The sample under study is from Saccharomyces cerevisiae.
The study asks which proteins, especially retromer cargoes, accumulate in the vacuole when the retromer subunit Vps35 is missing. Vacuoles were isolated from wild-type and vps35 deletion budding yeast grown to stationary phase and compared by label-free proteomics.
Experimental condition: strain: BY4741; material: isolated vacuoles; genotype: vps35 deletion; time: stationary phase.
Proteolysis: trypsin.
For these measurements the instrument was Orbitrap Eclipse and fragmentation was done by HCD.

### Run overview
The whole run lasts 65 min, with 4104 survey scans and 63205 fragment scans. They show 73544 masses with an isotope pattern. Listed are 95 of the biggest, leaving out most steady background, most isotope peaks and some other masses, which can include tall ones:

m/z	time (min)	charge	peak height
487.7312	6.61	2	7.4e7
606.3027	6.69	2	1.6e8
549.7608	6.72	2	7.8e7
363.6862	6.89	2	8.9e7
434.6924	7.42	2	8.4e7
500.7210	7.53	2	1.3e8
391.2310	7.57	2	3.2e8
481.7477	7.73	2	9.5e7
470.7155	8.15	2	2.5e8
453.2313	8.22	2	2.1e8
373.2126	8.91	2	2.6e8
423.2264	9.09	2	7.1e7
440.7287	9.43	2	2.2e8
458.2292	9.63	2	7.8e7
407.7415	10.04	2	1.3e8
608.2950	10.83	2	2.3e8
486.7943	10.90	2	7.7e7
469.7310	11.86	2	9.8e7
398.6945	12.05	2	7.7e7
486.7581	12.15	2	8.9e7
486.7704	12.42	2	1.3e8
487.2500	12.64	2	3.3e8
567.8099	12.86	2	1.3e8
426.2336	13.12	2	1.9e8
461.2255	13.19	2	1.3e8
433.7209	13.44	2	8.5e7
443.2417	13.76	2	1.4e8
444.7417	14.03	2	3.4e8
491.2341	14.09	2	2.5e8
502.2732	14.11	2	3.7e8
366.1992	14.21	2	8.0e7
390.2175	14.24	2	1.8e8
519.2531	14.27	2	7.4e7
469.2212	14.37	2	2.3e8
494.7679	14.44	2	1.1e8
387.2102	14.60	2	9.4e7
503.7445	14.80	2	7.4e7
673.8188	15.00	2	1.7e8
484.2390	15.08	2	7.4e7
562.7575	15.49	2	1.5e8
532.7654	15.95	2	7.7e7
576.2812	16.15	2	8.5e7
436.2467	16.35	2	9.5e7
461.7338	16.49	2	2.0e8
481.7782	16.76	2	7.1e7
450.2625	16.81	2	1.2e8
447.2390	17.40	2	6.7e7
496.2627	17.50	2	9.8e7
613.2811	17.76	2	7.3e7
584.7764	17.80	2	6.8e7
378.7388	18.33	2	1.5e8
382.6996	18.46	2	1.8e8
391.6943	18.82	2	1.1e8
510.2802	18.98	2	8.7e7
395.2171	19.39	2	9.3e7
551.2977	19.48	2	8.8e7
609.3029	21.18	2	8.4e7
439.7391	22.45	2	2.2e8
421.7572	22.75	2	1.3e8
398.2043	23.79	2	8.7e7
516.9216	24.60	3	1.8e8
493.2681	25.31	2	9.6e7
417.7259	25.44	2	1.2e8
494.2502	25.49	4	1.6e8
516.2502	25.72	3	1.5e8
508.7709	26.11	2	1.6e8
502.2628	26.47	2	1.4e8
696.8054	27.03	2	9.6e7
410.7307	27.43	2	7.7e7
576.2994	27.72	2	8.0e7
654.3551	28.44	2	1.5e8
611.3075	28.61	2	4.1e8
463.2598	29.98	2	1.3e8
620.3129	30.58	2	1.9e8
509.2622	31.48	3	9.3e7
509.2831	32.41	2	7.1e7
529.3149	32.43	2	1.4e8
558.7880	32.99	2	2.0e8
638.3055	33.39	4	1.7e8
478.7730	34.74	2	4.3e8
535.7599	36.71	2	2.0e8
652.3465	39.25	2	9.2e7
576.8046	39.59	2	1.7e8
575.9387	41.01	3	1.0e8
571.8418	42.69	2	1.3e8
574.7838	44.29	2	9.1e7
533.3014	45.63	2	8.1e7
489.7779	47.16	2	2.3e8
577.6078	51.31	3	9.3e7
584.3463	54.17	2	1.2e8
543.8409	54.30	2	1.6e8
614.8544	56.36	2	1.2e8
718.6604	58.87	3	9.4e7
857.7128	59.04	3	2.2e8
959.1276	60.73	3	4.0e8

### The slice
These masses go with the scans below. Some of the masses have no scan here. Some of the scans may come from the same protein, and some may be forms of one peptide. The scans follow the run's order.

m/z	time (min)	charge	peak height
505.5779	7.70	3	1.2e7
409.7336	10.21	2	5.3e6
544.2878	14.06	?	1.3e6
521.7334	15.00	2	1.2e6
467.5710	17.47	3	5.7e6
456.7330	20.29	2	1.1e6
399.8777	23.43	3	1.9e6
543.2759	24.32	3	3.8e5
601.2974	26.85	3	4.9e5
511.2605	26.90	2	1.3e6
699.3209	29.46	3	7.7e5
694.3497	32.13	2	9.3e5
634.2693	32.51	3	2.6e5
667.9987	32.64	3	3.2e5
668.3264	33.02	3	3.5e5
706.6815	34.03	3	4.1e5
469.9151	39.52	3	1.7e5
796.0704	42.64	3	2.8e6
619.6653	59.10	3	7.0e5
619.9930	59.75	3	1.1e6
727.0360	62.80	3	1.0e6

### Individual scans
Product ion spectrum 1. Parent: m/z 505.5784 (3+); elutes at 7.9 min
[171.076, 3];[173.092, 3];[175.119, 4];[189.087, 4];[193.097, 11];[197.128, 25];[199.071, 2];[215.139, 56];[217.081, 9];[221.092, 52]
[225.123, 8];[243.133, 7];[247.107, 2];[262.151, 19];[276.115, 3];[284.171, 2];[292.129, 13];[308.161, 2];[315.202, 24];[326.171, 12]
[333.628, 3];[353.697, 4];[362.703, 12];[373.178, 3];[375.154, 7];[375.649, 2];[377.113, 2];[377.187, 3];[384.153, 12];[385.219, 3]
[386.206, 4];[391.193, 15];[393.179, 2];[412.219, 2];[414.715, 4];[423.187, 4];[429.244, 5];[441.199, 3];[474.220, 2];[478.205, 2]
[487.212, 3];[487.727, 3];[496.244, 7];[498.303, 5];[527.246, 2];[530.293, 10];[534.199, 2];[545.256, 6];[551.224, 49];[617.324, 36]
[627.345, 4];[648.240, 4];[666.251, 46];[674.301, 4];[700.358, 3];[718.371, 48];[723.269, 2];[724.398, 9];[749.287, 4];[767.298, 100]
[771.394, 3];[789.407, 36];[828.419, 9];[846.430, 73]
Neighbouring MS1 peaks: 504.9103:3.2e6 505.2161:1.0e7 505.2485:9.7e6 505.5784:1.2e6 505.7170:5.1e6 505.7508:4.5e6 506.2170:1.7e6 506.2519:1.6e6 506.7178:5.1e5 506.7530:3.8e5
Peptide candidates: unassigned

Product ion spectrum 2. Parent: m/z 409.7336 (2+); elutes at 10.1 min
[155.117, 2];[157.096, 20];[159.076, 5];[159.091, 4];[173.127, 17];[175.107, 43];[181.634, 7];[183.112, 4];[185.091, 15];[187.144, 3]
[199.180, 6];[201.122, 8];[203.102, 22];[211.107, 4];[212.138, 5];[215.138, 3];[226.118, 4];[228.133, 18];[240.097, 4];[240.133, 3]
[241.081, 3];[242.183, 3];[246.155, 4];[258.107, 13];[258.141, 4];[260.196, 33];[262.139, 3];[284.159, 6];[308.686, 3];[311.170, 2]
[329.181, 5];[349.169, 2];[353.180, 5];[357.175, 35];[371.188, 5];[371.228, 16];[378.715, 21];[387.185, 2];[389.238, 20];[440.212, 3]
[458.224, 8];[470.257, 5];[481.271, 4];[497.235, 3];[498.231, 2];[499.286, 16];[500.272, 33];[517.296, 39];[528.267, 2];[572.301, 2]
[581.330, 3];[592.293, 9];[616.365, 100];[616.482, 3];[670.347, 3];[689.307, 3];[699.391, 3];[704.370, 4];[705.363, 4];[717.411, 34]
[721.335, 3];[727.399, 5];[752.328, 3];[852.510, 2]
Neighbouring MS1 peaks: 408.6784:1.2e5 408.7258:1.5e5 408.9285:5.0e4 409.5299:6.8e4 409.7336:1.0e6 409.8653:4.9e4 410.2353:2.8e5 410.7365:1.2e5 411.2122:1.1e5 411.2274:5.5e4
Peptide candidates: {"TTVQELK": "99%"}
From: Sphingosine-1-phosphate lyase (DPL1, Q05567)
Matched peaks: 173.13: internal TV-CO, 175.11: a2, 183.11: internal TV-H2O, 185.09: b2-H2O, 201.12: internal TV, 203.10: b2, 228.13: internal VQ, 240.10: internal QE-H2O, 258.11: internal QE, 260.20: y2, 284.16: b3-H2O, 308.69: y5++, 311.17: internal TVQ-H2O, 329.18: internal TVQ, 353.18: internal QEL-H2O, 357.18: internal VQE, 371.19: internal QEL, 371.23: y3-H2O, 389.24: y3, 458.22: internal TVQE, 470.26: internal VQEL, 499.29: y4-H2O, 500.27: y4-NH3, 517.30: y4, 616.37: y5, 717.41: y6

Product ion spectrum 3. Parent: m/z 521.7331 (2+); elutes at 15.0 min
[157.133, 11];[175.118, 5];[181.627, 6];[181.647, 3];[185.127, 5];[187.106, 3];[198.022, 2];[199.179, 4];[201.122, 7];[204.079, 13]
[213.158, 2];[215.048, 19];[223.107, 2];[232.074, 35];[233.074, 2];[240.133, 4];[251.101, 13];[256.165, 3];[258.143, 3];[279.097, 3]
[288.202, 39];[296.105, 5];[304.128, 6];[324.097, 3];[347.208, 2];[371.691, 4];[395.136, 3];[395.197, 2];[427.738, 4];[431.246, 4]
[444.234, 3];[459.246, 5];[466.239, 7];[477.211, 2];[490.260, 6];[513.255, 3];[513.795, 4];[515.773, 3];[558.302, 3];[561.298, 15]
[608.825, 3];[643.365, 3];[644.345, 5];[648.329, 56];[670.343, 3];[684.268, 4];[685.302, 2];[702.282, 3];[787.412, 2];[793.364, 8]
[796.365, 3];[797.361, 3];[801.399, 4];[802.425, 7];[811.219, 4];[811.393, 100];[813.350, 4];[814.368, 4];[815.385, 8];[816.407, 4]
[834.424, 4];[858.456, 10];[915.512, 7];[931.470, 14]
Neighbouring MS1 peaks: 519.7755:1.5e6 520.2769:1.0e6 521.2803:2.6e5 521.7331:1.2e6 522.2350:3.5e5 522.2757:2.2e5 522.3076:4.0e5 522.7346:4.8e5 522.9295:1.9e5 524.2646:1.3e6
Peptide candidates: {"AC[Carbamidomethyl]YSASDIR": "99%"}
From: Cell wall integrity and stress response component 2 (WSC2, P53832)
Matched peaks: 175.12: y1, 204.08: a2, 223.11: internal YS-CO, 232.07: b2, 251.10: internal YS, 288.20: y2, 296.11: internal C[Carbamidomethyl]Y-CO, 324.10: internal C[Carbamidomethyl]Y, 395.14: b3, 477.21: y8-H2O++, 490.26: y4, 561.30: y5, 648.33: y6, 811.39: y7

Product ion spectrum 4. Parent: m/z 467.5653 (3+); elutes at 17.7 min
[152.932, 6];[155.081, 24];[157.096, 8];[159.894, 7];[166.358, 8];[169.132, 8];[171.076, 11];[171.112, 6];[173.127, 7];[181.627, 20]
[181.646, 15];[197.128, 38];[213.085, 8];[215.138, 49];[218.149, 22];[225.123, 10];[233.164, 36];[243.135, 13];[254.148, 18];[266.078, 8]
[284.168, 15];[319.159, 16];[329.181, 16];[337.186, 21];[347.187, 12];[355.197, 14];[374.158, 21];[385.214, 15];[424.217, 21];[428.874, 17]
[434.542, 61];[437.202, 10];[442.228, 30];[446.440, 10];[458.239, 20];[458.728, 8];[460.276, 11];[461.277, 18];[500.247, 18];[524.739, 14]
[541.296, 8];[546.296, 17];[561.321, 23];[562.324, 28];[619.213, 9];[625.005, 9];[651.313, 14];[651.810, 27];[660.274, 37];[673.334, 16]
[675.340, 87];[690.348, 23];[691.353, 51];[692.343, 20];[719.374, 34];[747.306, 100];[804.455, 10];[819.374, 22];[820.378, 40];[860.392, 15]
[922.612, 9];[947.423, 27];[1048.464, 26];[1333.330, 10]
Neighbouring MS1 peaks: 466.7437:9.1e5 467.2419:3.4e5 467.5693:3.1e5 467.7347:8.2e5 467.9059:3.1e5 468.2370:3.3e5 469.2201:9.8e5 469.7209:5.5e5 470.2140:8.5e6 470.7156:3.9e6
Peptide candidates: {"VPGVTSISC[Carbamidomethyl]DTHK": "99%"}
From: Sphingosine-1-phosphate lyase (DPL1, Q05567)
Matched peaks: 169.13: a2, 197.13: b2, 254.15: b3, 284.17: y2, 355.20: internal PGVT, 374.16: y6++, 385.21: y3, 434.54: y12+++, 442.23: internal PGVTS, 500.25: y4, 524.74: y9++, 541.30: b6, 651.31: y12++, 660.27: y5, 747.31: y6, 860.39: y7, 947.42: y8, 1048.46: y9

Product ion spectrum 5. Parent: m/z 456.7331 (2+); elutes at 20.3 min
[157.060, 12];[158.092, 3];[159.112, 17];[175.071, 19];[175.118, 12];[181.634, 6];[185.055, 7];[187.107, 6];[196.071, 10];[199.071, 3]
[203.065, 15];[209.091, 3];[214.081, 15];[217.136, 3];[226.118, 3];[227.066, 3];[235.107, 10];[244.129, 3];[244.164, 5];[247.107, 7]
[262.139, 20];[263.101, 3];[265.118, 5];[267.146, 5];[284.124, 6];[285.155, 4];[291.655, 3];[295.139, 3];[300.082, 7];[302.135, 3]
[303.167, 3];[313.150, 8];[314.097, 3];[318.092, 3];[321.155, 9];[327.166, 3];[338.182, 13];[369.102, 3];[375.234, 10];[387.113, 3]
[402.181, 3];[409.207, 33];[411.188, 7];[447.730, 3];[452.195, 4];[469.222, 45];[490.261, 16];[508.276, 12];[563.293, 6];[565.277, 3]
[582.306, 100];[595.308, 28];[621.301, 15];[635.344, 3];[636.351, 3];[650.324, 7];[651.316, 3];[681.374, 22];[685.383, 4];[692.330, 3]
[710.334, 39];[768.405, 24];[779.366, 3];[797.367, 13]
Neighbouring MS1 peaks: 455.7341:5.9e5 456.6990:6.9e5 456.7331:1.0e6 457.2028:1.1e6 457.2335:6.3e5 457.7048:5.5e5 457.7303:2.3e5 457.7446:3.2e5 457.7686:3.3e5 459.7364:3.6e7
Peptide candidates: {"GSSVIMYR": "99%"}
From: Sphingosine-1-phosphate lyase (DPL1, Q05567)
Matched peaks: 158.09: y1-NH3, 175.12: y1, 214.08: b3-H2O, 291.66: y4++, 313.15: b4-H2O, 321.16: y2-NH3, 338.18: y2, 447.73: precursor-H2O++, 452.20: y3-NH3, 469.22: y3, 565.28: y4-NH3, 582.31: y4, 681.37: y5, 768.41: y6

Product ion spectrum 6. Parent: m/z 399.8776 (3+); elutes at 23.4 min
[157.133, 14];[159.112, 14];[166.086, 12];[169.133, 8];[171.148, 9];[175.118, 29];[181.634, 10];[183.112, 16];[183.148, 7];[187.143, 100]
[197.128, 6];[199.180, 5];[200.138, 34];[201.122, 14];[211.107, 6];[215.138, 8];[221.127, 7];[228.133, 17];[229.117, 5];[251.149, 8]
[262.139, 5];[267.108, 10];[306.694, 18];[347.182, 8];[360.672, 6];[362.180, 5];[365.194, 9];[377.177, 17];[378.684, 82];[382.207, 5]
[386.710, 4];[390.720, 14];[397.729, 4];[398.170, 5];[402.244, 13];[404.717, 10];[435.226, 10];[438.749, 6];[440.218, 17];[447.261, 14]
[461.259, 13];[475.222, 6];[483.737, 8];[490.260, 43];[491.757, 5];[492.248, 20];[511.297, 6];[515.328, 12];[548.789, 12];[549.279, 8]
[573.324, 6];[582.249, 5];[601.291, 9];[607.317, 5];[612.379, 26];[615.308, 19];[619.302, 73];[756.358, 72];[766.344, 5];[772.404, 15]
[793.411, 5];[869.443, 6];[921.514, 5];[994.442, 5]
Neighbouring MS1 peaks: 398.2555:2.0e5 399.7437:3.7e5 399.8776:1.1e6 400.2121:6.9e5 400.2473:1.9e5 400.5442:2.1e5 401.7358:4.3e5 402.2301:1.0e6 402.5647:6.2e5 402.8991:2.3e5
Peptide candidates: {"TLNIHELSDR": "99%"}
From: Sphingosine-1-phosphate lyase (DPL1, Q05567)
Matched peaks: 175.12: y1, 183.11: internal LS-H2O, 187.14: a2, 197.13: b2-H2O, 200.14: internal LN-CO, 201.12: internal LS, 215.14: b2, 228.13: internal LN, 251.15: internal IH, 267.11: internal HE, 365.19: internal NIH, 377.18: y3, 378.68: y6++, 435.23: y7++, 483.74: y8-NH3++, 490.26: y4, 492.25: y8++, 548.79: y9++, 601.29: y5-H2O, 619.30: y5, 756.36: y6, 869.44: y7

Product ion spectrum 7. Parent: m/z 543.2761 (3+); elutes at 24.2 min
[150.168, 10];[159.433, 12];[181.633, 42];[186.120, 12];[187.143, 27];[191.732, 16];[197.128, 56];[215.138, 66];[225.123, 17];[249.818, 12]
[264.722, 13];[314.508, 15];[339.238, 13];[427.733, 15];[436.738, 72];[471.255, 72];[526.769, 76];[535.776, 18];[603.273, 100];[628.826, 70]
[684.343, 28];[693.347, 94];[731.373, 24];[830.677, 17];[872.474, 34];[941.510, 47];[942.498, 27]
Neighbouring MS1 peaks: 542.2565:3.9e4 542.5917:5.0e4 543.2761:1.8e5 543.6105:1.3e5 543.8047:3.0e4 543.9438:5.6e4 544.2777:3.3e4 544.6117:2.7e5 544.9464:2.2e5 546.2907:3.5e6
Peptide candidates: {"EIESVEPLKPESDR": "90%"}
From: Silent chromatin protein ESC1 (ESC1, Q03661)
Matched peaks: 215.14: a2, 225.12: b2-H2O, 339.24: internal PLK, 471.26: y8++, 526.77: y9-H2O++, 535.78: y9++, 603.27: y5, 628.83: y11++, 684.34: y12-H2O++, 693.35: y12++, 731.37: y6, 941.51: y8

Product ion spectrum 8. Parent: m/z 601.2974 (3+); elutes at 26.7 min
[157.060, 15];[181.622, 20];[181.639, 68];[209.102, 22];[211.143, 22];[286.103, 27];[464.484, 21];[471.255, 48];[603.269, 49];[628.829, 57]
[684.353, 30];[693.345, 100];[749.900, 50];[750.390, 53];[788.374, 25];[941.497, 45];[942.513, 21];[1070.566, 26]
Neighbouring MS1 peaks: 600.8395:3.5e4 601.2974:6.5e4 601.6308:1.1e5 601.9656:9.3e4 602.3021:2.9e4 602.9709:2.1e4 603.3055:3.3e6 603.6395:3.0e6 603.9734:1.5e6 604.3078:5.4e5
Against scan 7, this peptide measures about 174.06 Da heavier. The peaks in common include scan 7's y5, y8, y8++, y11++ and y12++.
Peptide candidates: {"SSEIESVEPLKPESDR": "90%"}
From: Silent chromatin protein ESC1 (ESC1, Q03661)
Matched peaks: 157.06: b2-H2O, 211.14: internal PL, 286.10: b3-H2O, 471.26: y8++, 603.27: y5, 628.83: y11++, 684.35: y12-H2O++, 693.35: y12++, 749.90: y13++, 941.50: y8, 1070.57: y9

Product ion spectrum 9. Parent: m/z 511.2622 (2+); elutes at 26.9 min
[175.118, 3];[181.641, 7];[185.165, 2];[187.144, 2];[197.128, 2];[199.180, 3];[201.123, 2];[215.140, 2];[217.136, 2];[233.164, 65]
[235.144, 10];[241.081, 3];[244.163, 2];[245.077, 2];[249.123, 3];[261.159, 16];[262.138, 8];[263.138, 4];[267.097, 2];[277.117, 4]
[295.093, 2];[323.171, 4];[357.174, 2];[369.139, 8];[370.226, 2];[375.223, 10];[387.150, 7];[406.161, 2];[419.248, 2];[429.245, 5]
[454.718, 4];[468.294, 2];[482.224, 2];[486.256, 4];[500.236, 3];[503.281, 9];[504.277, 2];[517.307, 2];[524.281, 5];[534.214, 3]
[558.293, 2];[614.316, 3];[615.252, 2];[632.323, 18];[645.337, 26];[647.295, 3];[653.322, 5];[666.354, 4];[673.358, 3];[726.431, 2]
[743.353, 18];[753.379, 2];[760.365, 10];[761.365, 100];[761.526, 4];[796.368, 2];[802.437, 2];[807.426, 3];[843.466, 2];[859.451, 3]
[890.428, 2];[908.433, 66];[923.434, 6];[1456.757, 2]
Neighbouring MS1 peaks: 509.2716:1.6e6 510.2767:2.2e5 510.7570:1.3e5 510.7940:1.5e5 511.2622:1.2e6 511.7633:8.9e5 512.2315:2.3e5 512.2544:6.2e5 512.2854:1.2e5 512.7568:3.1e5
Peptide candidates: {"LFEEQLDK": "99%"}
From: Mitochondrial import receptor subunit TOM70 (TOM70, P07213)
Matched peaks: 233.16: a2, 249.12: internal FE-CO, 261.16: b2, 262.14: y2, 277.12: internal FE, 357.17: internal QLD, 369.14: internal EEQ-H2O, 375.22: y3, 387.15: internal EEQ, 406.16: internal FEE, 454.72: y7++, 486.26: y4-NH3, 500.24: internal EEQL, 503.28: y4, 534.21: internal FEEQ, 614.32: y5-H2O, 632.32: y5, 647.30: b5, 743.35: b6-NH3, 761.37: y6, 890.43: y7-H2O, 908.43: y7

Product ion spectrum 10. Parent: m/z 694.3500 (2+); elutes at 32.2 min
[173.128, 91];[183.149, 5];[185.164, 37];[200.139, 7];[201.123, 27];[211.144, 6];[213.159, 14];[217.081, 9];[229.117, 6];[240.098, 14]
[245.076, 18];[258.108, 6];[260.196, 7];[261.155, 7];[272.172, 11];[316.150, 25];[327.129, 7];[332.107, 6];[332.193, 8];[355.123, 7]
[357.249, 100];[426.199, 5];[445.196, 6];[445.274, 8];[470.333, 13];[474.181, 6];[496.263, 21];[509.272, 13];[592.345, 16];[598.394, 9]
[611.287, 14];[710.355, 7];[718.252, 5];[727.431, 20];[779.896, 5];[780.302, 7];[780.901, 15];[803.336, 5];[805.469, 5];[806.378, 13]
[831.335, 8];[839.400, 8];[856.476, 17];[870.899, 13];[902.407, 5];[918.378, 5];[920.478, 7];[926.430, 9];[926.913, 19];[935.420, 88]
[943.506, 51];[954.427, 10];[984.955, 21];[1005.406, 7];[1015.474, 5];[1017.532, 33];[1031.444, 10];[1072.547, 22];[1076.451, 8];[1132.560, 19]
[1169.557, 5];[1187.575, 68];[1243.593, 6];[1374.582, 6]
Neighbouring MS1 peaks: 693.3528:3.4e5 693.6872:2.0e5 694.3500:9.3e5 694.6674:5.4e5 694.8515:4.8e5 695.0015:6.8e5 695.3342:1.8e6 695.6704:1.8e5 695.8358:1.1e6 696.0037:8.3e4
Peptide candidates: {"SLDESEEQIPLK": "99%"}
From: Silent chromatin protein ESC1 (ESC1, Q03661)
Matched peaks: 173.13: a2, 183.15: internal IP-CO, 201.12: b2, 211.14: internal IP, 217.08: internal ES, 229.12: internal LD, 240.10: internal EQ-H2O, 245.08: internal DE, 258.11: internal EQ, 260.20: y2, 316.15: b3, 332.11: internal DES, 357.25: y3, 445.20: b4, 470.33: y4, 474.18: internal SEEQ, 598.39: y5, 727.43: y6, 856.48: y7, 943.51: y8, 1031.44: b9, 1072.55: y9, 1169.56: y10-H2O, 1187.58: y10
Looks chimeric with: LVEEMREQLDEVDSHPR/3 at m/z 694.67, with 213.16: b2, 272.17: y2, 496.26: y4, 611.29: y5, 710.36: y6, 839.40: y7, 954.43: y8, 1243.59: b10

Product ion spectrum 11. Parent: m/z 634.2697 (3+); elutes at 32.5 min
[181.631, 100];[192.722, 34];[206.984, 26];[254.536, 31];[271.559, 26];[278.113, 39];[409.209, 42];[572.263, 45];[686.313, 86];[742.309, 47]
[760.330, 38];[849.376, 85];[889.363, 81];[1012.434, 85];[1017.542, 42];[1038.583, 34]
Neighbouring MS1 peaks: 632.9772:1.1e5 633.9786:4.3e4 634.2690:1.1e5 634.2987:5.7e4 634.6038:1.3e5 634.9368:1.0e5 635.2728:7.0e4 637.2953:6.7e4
Peptide candidates: {"ADRNDSTEYYNYFDK": "90%"}
From: Mitochondrial import receptor subunit TOM70 (TOM70, P07213)
Matched peaks: 278.11: b5-NH3++, 409.21: y3, 572.26: y4, 686.31: y5, 742.31: b7-H2O, 760.33: b7, 849.38: y6, 889.36: b8, 1012.43: y7

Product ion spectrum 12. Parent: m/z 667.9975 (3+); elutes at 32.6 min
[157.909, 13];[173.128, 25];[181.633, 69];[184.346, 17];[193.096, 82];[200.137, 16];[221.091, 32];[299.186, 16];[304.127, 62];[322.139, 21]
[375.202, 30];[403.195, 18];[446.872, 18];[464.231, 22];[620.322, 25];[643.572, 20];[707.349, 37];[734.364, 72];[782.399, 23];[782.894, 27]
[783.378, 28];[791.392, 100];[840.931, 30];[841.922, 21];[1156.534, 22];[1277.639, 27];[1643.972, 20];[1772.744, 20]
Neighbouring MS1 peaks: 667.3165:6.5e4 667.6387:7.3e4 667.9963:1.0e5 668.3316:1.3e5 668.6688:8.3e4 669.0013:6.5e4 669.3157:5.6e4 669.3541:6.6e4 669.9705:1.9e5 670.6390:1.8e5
Peptide candidates: {"GYTVPAHSLDNINGVDTTK": "90%"}
From: Stationary phase gene 1 protein (SPG1, P50088)
Matched peaks: 193.10: a2, 221.09: b2, 304.13: b3-H2O, 322.14: b3, 403.20: b4-H2O, 464.23: y4, 620.32: y6, 707.35: y13++, 734.36: y7, 791.39: y15++, 840.93: y16++

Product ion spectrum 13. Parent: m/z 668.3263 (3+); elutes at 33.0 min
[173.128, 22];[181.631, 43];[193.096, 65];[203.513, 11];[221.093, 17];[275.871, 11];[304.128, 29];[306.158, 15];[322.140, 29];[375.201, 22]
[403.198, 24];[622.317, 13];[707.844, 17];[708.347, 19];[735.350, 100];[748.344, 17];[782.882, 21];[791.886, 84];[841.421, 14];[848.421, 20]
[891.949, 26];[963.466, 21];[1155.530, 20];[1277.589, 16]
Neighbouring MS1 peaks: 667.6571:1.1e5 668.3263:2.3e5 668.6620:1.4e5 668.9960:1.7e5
Relative to scan 12, the neutral mass is about 0.99 Da heavier. The peaks in common include that scan's b2 and b3. Shifted by that mass, divided by the ion's charge: that scan's y7 to 735.35, y13++ to 707.84, y15++ to 791.89, y16++ to 841.42.
Peptide candidates: {"GYTVPAHSLDNIN[Deamidated]GVDTTK": "75%", "something unlisted": "25%"}
From: Stationary phase gene 1 protein (SPG1, P50088), if the peptide is right
Matched peaks: 193.10: a2, 221.09: b2, 304.13: b3-H2O, 306.16: internal PAH, 322.14: b3, 403.20: b4-H2O, 707.84: y13++, 708.35: b7-H2O, 735.35: y7, 782.88: y15-H2O++, 791.89: y15++, 841.42: y16++, 848.42: y8, 891.95: y17++, 1155.53: b11

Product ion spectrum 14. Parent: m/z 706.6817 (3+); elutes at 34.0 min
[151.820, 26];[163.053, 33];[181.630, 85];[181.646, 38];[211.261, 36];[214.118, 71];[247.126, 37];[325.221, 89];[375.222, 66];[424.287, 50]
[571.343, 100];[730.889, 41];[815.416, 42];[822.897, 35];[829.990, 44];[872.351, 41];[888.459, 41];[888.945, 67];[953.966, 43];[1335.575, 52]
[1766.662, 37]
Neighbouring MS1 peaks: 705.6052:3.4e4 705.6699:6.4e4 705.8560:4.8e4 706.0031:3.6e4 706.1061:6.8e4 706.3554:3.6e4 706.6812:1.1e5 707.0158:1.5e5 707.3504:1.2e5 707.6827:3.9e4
Peptide candidates: {"VNEGEEPEHQAVDIPVKVE": "90%"}
From: Silent chromatin protein ESC1 (ESC1, Q03661)
Matched peaks: 214.12: b2, 247.13: y2, 325.22: internal PVK, 375.22: y3, 424.29: internal PVKV, 571.34: y5, 730.89: y13++

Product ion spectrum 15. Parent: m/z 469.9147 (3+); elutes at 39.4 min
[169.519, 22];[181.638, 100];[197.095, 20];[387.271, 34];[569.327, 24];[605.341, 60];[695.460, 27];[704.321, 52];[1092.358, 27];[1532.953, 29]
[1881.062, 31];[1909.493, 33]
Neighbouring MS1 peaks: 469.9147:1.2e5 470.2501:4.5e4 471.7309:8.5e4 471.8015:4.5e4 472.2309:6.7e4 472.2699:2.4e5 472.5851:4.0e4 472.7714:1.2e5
Peptide candidates: {"KMESEVVSMVLR": "90%"}
From: Sphingosine-1-phosphate lyase (DPL1, Q05567)
Matched peaks: 387.27: y3, 605.34: y5, 704.32: b6

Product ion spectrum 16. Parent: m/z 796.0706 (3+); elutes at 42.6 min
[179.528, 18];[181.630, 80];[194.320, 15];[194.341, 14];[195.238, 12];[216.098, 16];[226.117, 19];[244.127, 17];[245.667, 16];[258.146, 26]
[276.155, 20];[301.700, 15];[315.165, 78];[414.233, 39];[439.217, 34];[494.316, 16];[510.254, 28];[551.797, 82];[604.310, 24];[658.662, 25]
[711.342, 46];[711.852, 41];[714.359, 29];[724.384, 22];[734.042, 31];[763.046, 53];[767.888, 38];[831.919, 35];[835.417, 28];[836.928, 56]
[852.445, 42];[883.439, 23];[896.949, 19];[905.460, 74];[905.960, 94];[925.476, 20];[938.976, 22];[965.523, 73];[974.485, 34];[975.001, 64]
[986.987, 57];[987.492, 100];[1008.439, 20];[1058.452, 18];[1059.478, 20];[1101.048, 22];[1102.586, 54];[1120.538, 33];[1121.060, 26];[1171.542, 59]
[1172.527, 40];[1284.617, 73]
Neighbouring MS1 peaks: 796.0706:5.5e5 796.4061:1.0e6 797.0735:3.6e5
Peptide candidates: {"VSGAVYHGGDDLIHLQTIAYEK": "99%"}
From: Sphingosine-1-phosphate lyase (DPL1, Q05567)
Matched peaks: 216.10: internal SGA, 226.12: b3-H2O, 244.13: b3, 258.15: y2-H2O, 276.16: y2, 315.17: b4, 414.23: b5, 439.22: y3, 510.25: y4, 551.80: y9++, 711.34: b14++, 714.36: b7, 724.38: y6, 734.04: y20+++, 763.05: y21+++, 767.89: b15++, 831.92: b16++, 835.42: y7-NH3, 836.93: y15++, 852.45: y7, 896.95: y16-NH3++, 905.46: y16++, 905.96: y16++ isotope, 938.98: b18++, 965.52: y8, 986.99: y17++, 987.49: y17++ isotope, 1058.45: b11, 1102.59: y9, 1120.54: b21++, 1171.54: b12, 1284.62: b13

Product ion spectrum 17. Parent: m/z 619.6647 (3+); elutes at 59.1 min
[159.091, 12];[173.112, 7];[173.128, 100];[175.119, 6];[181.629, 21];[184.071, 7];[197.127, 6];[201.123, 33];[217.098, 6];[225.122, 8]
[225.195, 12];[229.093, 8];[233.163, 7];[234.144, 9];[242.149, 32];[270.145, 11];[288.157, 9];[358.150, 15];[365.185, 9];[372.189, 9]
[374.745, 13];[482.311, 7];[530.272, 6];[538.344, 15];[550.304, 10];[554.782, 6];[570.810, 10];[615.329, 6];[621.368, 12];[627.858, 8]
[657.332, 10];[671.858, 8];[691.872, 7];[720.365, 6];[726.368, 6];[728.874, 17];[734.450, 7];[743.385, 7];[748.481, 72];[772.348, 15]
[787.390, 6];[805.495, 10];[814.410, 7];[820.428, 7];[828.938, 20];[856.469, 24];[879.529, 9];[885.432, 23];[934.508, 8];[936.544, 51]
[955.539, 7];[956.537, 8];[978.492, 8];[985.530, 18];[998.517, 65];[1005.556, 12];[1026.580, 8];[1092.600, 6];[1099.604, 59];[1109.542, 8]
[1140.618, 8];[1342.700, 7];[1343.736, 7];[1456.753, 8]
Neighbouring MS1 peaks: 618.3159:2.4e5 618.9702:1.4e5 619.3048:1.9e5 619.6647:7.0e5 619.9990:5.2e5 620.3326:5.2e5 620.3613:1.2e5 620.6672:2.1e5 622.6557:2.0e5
Peptide candidates: {"TVSINGWYGMPIHLLR": "99%"}
From: Sphingosine-1-phosphate lyase (DPL1, Q05567)
Matched peaks: 159.09: W immonium, 173.13: a2, 175.12: y1, 201.12: b2, 270.15: b3-H2O, 288.16: b3, 358.15: internal NGW, 372.19: internal SING, 374.75: y6++, 538.34: y4, 550.30: y9++, 671.86: y11++, 720.37: y12-NH3++, 728.87: y12++, 748.48: y6, 820.43: y14-NH3++, 828.94: y14++, 879.53: y7, 936.54: y8, 1099.60: y9, 1342.70: y11, 1456.75: y12

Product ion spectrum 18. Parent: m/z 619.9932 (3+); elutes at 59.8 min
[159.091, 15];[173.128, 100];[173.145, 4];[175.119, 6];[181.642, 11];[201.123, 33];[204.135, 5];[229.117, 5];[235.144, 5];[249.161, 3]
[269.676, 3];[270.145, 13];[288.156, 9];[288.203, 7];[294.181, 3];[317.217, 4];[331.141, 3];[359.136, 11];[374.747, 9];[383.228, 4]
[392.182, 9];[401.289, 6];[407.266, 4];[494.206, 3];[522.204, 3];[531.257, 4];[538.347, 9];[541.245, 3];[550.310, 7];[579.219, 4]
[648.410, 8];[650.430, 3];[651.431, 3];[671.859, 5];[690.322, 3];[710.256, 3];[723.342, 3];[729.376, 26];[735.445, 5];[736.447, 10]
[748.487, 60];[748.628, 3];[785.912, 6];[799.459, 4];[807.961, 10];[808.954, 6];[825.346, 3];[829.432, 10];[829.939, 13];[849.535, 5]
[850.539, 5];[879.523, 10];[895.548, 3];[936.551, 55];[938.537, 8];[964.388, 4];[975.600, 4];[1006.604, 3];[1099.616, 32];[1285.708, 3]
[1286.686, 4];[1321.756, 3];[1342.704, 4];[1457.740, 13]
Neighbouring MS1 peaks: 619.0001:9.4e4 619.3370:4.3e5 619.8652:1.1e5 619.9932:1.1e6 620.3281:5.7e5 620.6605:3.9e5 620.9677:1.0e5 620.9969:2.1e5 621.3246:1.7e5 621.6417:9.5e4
Against scan 17, this peptide measures about 0.99 Da heavier. Recurring here: scan 17's y6, y6++, y7, y8, y9, y9++, y11 and y11++. Shifted by that mass, divided by the ion's charge: scan 17's y12 to 1457.74, y12++ to 729.38, y14++ to 829.43.
Peptide candidates: {"TVSIN[Deamidated]GWYGMPIHLLR": "99%"}
From: Sphingosine-1-phosphate lyase (DPL1, Q05567)
Matched peaks: 159.09: W immonium, 173.13: a2, 175.12: y1, 201.12: b2, 229.12: internal IN[Deamidated], 269.68: y4++, 270.15: b3-H2O, 288.16: b3, 288.20: y2, 359.14: internal N[Deamidated]GW, 374.75: y6++, 383.23: b4-H2O, 401.29: y3, 538.35: y4, 550.31: y9++, 651.43: y5, 671.86: y11++, 729.38: y12++, 748.49: y6, 785.91: y13++, 829.43: y14++, 829.94: y14++ isotope, 879.52: y7, 936.55: y8, 1099.62: y9, 1285.71: y10, 1342.70: y11, 1457.74: y12

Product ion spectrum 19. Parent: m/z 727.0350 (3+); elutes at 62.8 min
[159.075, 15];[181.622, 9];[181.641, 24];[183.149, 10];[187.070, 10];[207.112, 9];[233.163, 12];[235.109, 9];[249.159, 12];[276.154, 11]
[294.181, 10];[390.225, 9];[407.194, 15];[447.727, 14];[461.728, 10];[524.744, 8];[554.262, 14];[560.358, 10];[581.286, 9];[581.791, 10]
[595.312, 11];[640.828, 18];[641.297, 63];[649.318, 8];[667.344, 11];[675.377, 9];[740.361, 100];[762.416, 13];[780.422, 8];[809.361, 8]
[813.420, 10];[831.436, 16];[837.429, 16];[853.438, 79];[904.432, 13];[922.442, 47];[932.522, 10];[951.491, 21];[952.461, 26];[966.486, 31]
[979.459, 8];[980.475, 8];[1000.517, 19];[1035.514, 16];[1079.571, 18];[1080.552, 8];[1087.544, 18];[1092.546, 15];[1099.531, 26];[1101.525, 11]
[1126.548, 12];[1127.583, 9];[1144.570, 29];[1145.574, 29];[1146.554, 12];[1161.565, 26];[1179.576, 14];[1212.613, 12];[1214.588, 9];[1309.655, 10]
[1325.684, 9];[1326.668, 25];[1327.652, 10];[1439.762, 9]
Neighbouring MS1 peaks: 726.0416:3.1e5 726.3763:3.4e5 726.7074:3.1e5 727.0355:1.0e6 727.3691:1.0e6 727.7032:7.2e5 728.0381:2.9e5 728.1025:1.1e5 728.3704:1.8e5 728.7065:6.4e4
Peptide candidates: {"LPLHVDSC[Carbamidomethyl]LGSFIVSFMEK": "99%"}
From: Sphingosine-1-phosphate lyase (DPL1, Q05567)
Matched peaks: 183.15: a2, 207.11: internal SF-CO, 235.11: internal SF, 276.15: y2, 407.19: y3, 461.73: b8++, 554.26: y4, 560.36: b5, 581.29: b11-H2O++, 581.79: b11-H2O++ isotope, 641.30: y5, 675.38: b6, 740.36: y6, 762.42: b7, 813.42: b15++, 853.44: y7, 904.43: b8-H2O, 922.44: b8, 952.46: b17++, 1000.52: y8, 1035.51: b9, 1087.54: y9, 1092.55: b10, 1126.55: y10-H2O, 1144.57: y10, 1145.57: y10 isotope, 1161.57: b11-H2O, 1179.58: b11, 1326.67: b12, 1439.76: b13

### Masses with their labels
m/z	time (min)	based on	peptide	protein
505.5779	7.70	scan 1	unknown	-
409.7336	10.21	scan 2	TTVQELK	DPL1
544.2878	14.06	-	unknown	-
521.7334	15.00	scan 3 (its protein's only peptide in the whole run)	AC[Carbamidomethyl]YSASDIR	WSC2 (rests on one peptide)
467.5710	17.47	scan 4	VPGVTSISC[Carbamidomethyl]DTHK	DPL1
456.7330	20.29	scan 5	GSSVIMYR	DPL1
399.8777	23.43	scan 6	TLNIHELSDR	DPL1
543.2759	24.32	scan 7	EIESVEPLKPESDR	ESC1
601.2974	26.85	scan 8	SSEIESVEPLKPESDR	ESC1
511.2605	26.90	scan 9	LFEEQLDK	TOM70
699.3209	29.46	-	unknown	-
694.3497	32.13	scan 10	SLDESEEQIPLK	ESC1
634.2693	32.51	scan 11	ADRNDSTEYYNYFDK	TOM70
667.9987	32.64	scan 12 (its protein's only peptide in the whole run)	GYTVPAHSLDNINGVDTTK	SPG1 (rests on one peptide)
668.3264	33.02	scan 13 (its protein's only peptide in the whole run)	GYTVPAHSLDNIN[Deamidated]GVDTTK (uncertain)	SPG1, if the peptide is right (rests on one peptide)
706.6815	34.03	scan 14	VNEGEEPEHQAVDIPVKVE	ESC1
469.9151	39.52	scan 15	KMESEVVSMVLR	DPL1
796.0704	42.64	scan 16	VSGAVYHGGDDLIHLQTIAYEK	DPL1
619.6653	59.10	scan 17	TVSINGWYGMPIHLLR	DPL1
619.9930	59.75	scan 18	TVSIN[Deamidated]GWYGMPIHLLR	DPL1
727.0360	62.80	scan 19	LPLHVDSC[Carbamidomethyl]LGSFIVSFMEK	DPL1

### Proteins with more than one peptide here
- Scans 2, 4, 5, 6, 15, 16, 17, 18 and 19: 8 peptides of Sphingosine-1-phosphate lyase (DPL1, Q05567). These scans cover residues 8-23, 169-190, 207-218, 337-355, 368-380, 387-394, 485-494 and 532-538 of its 589 residues.
- Scans 7, 8, 10 and 14: 4 peptides of Silent chromatin protein ESC1 (ESC1, Q03661). These scans cover residues 579-590, 1124-1139 and 1544-1562 of its 1658 residues.
- Scans 9 and 11: 2 peptides of Mitochondrial import receptor subunit TOM70 (TOM70, P07213). These scans cover residues 311-318 and 374-388 of its 617 residues.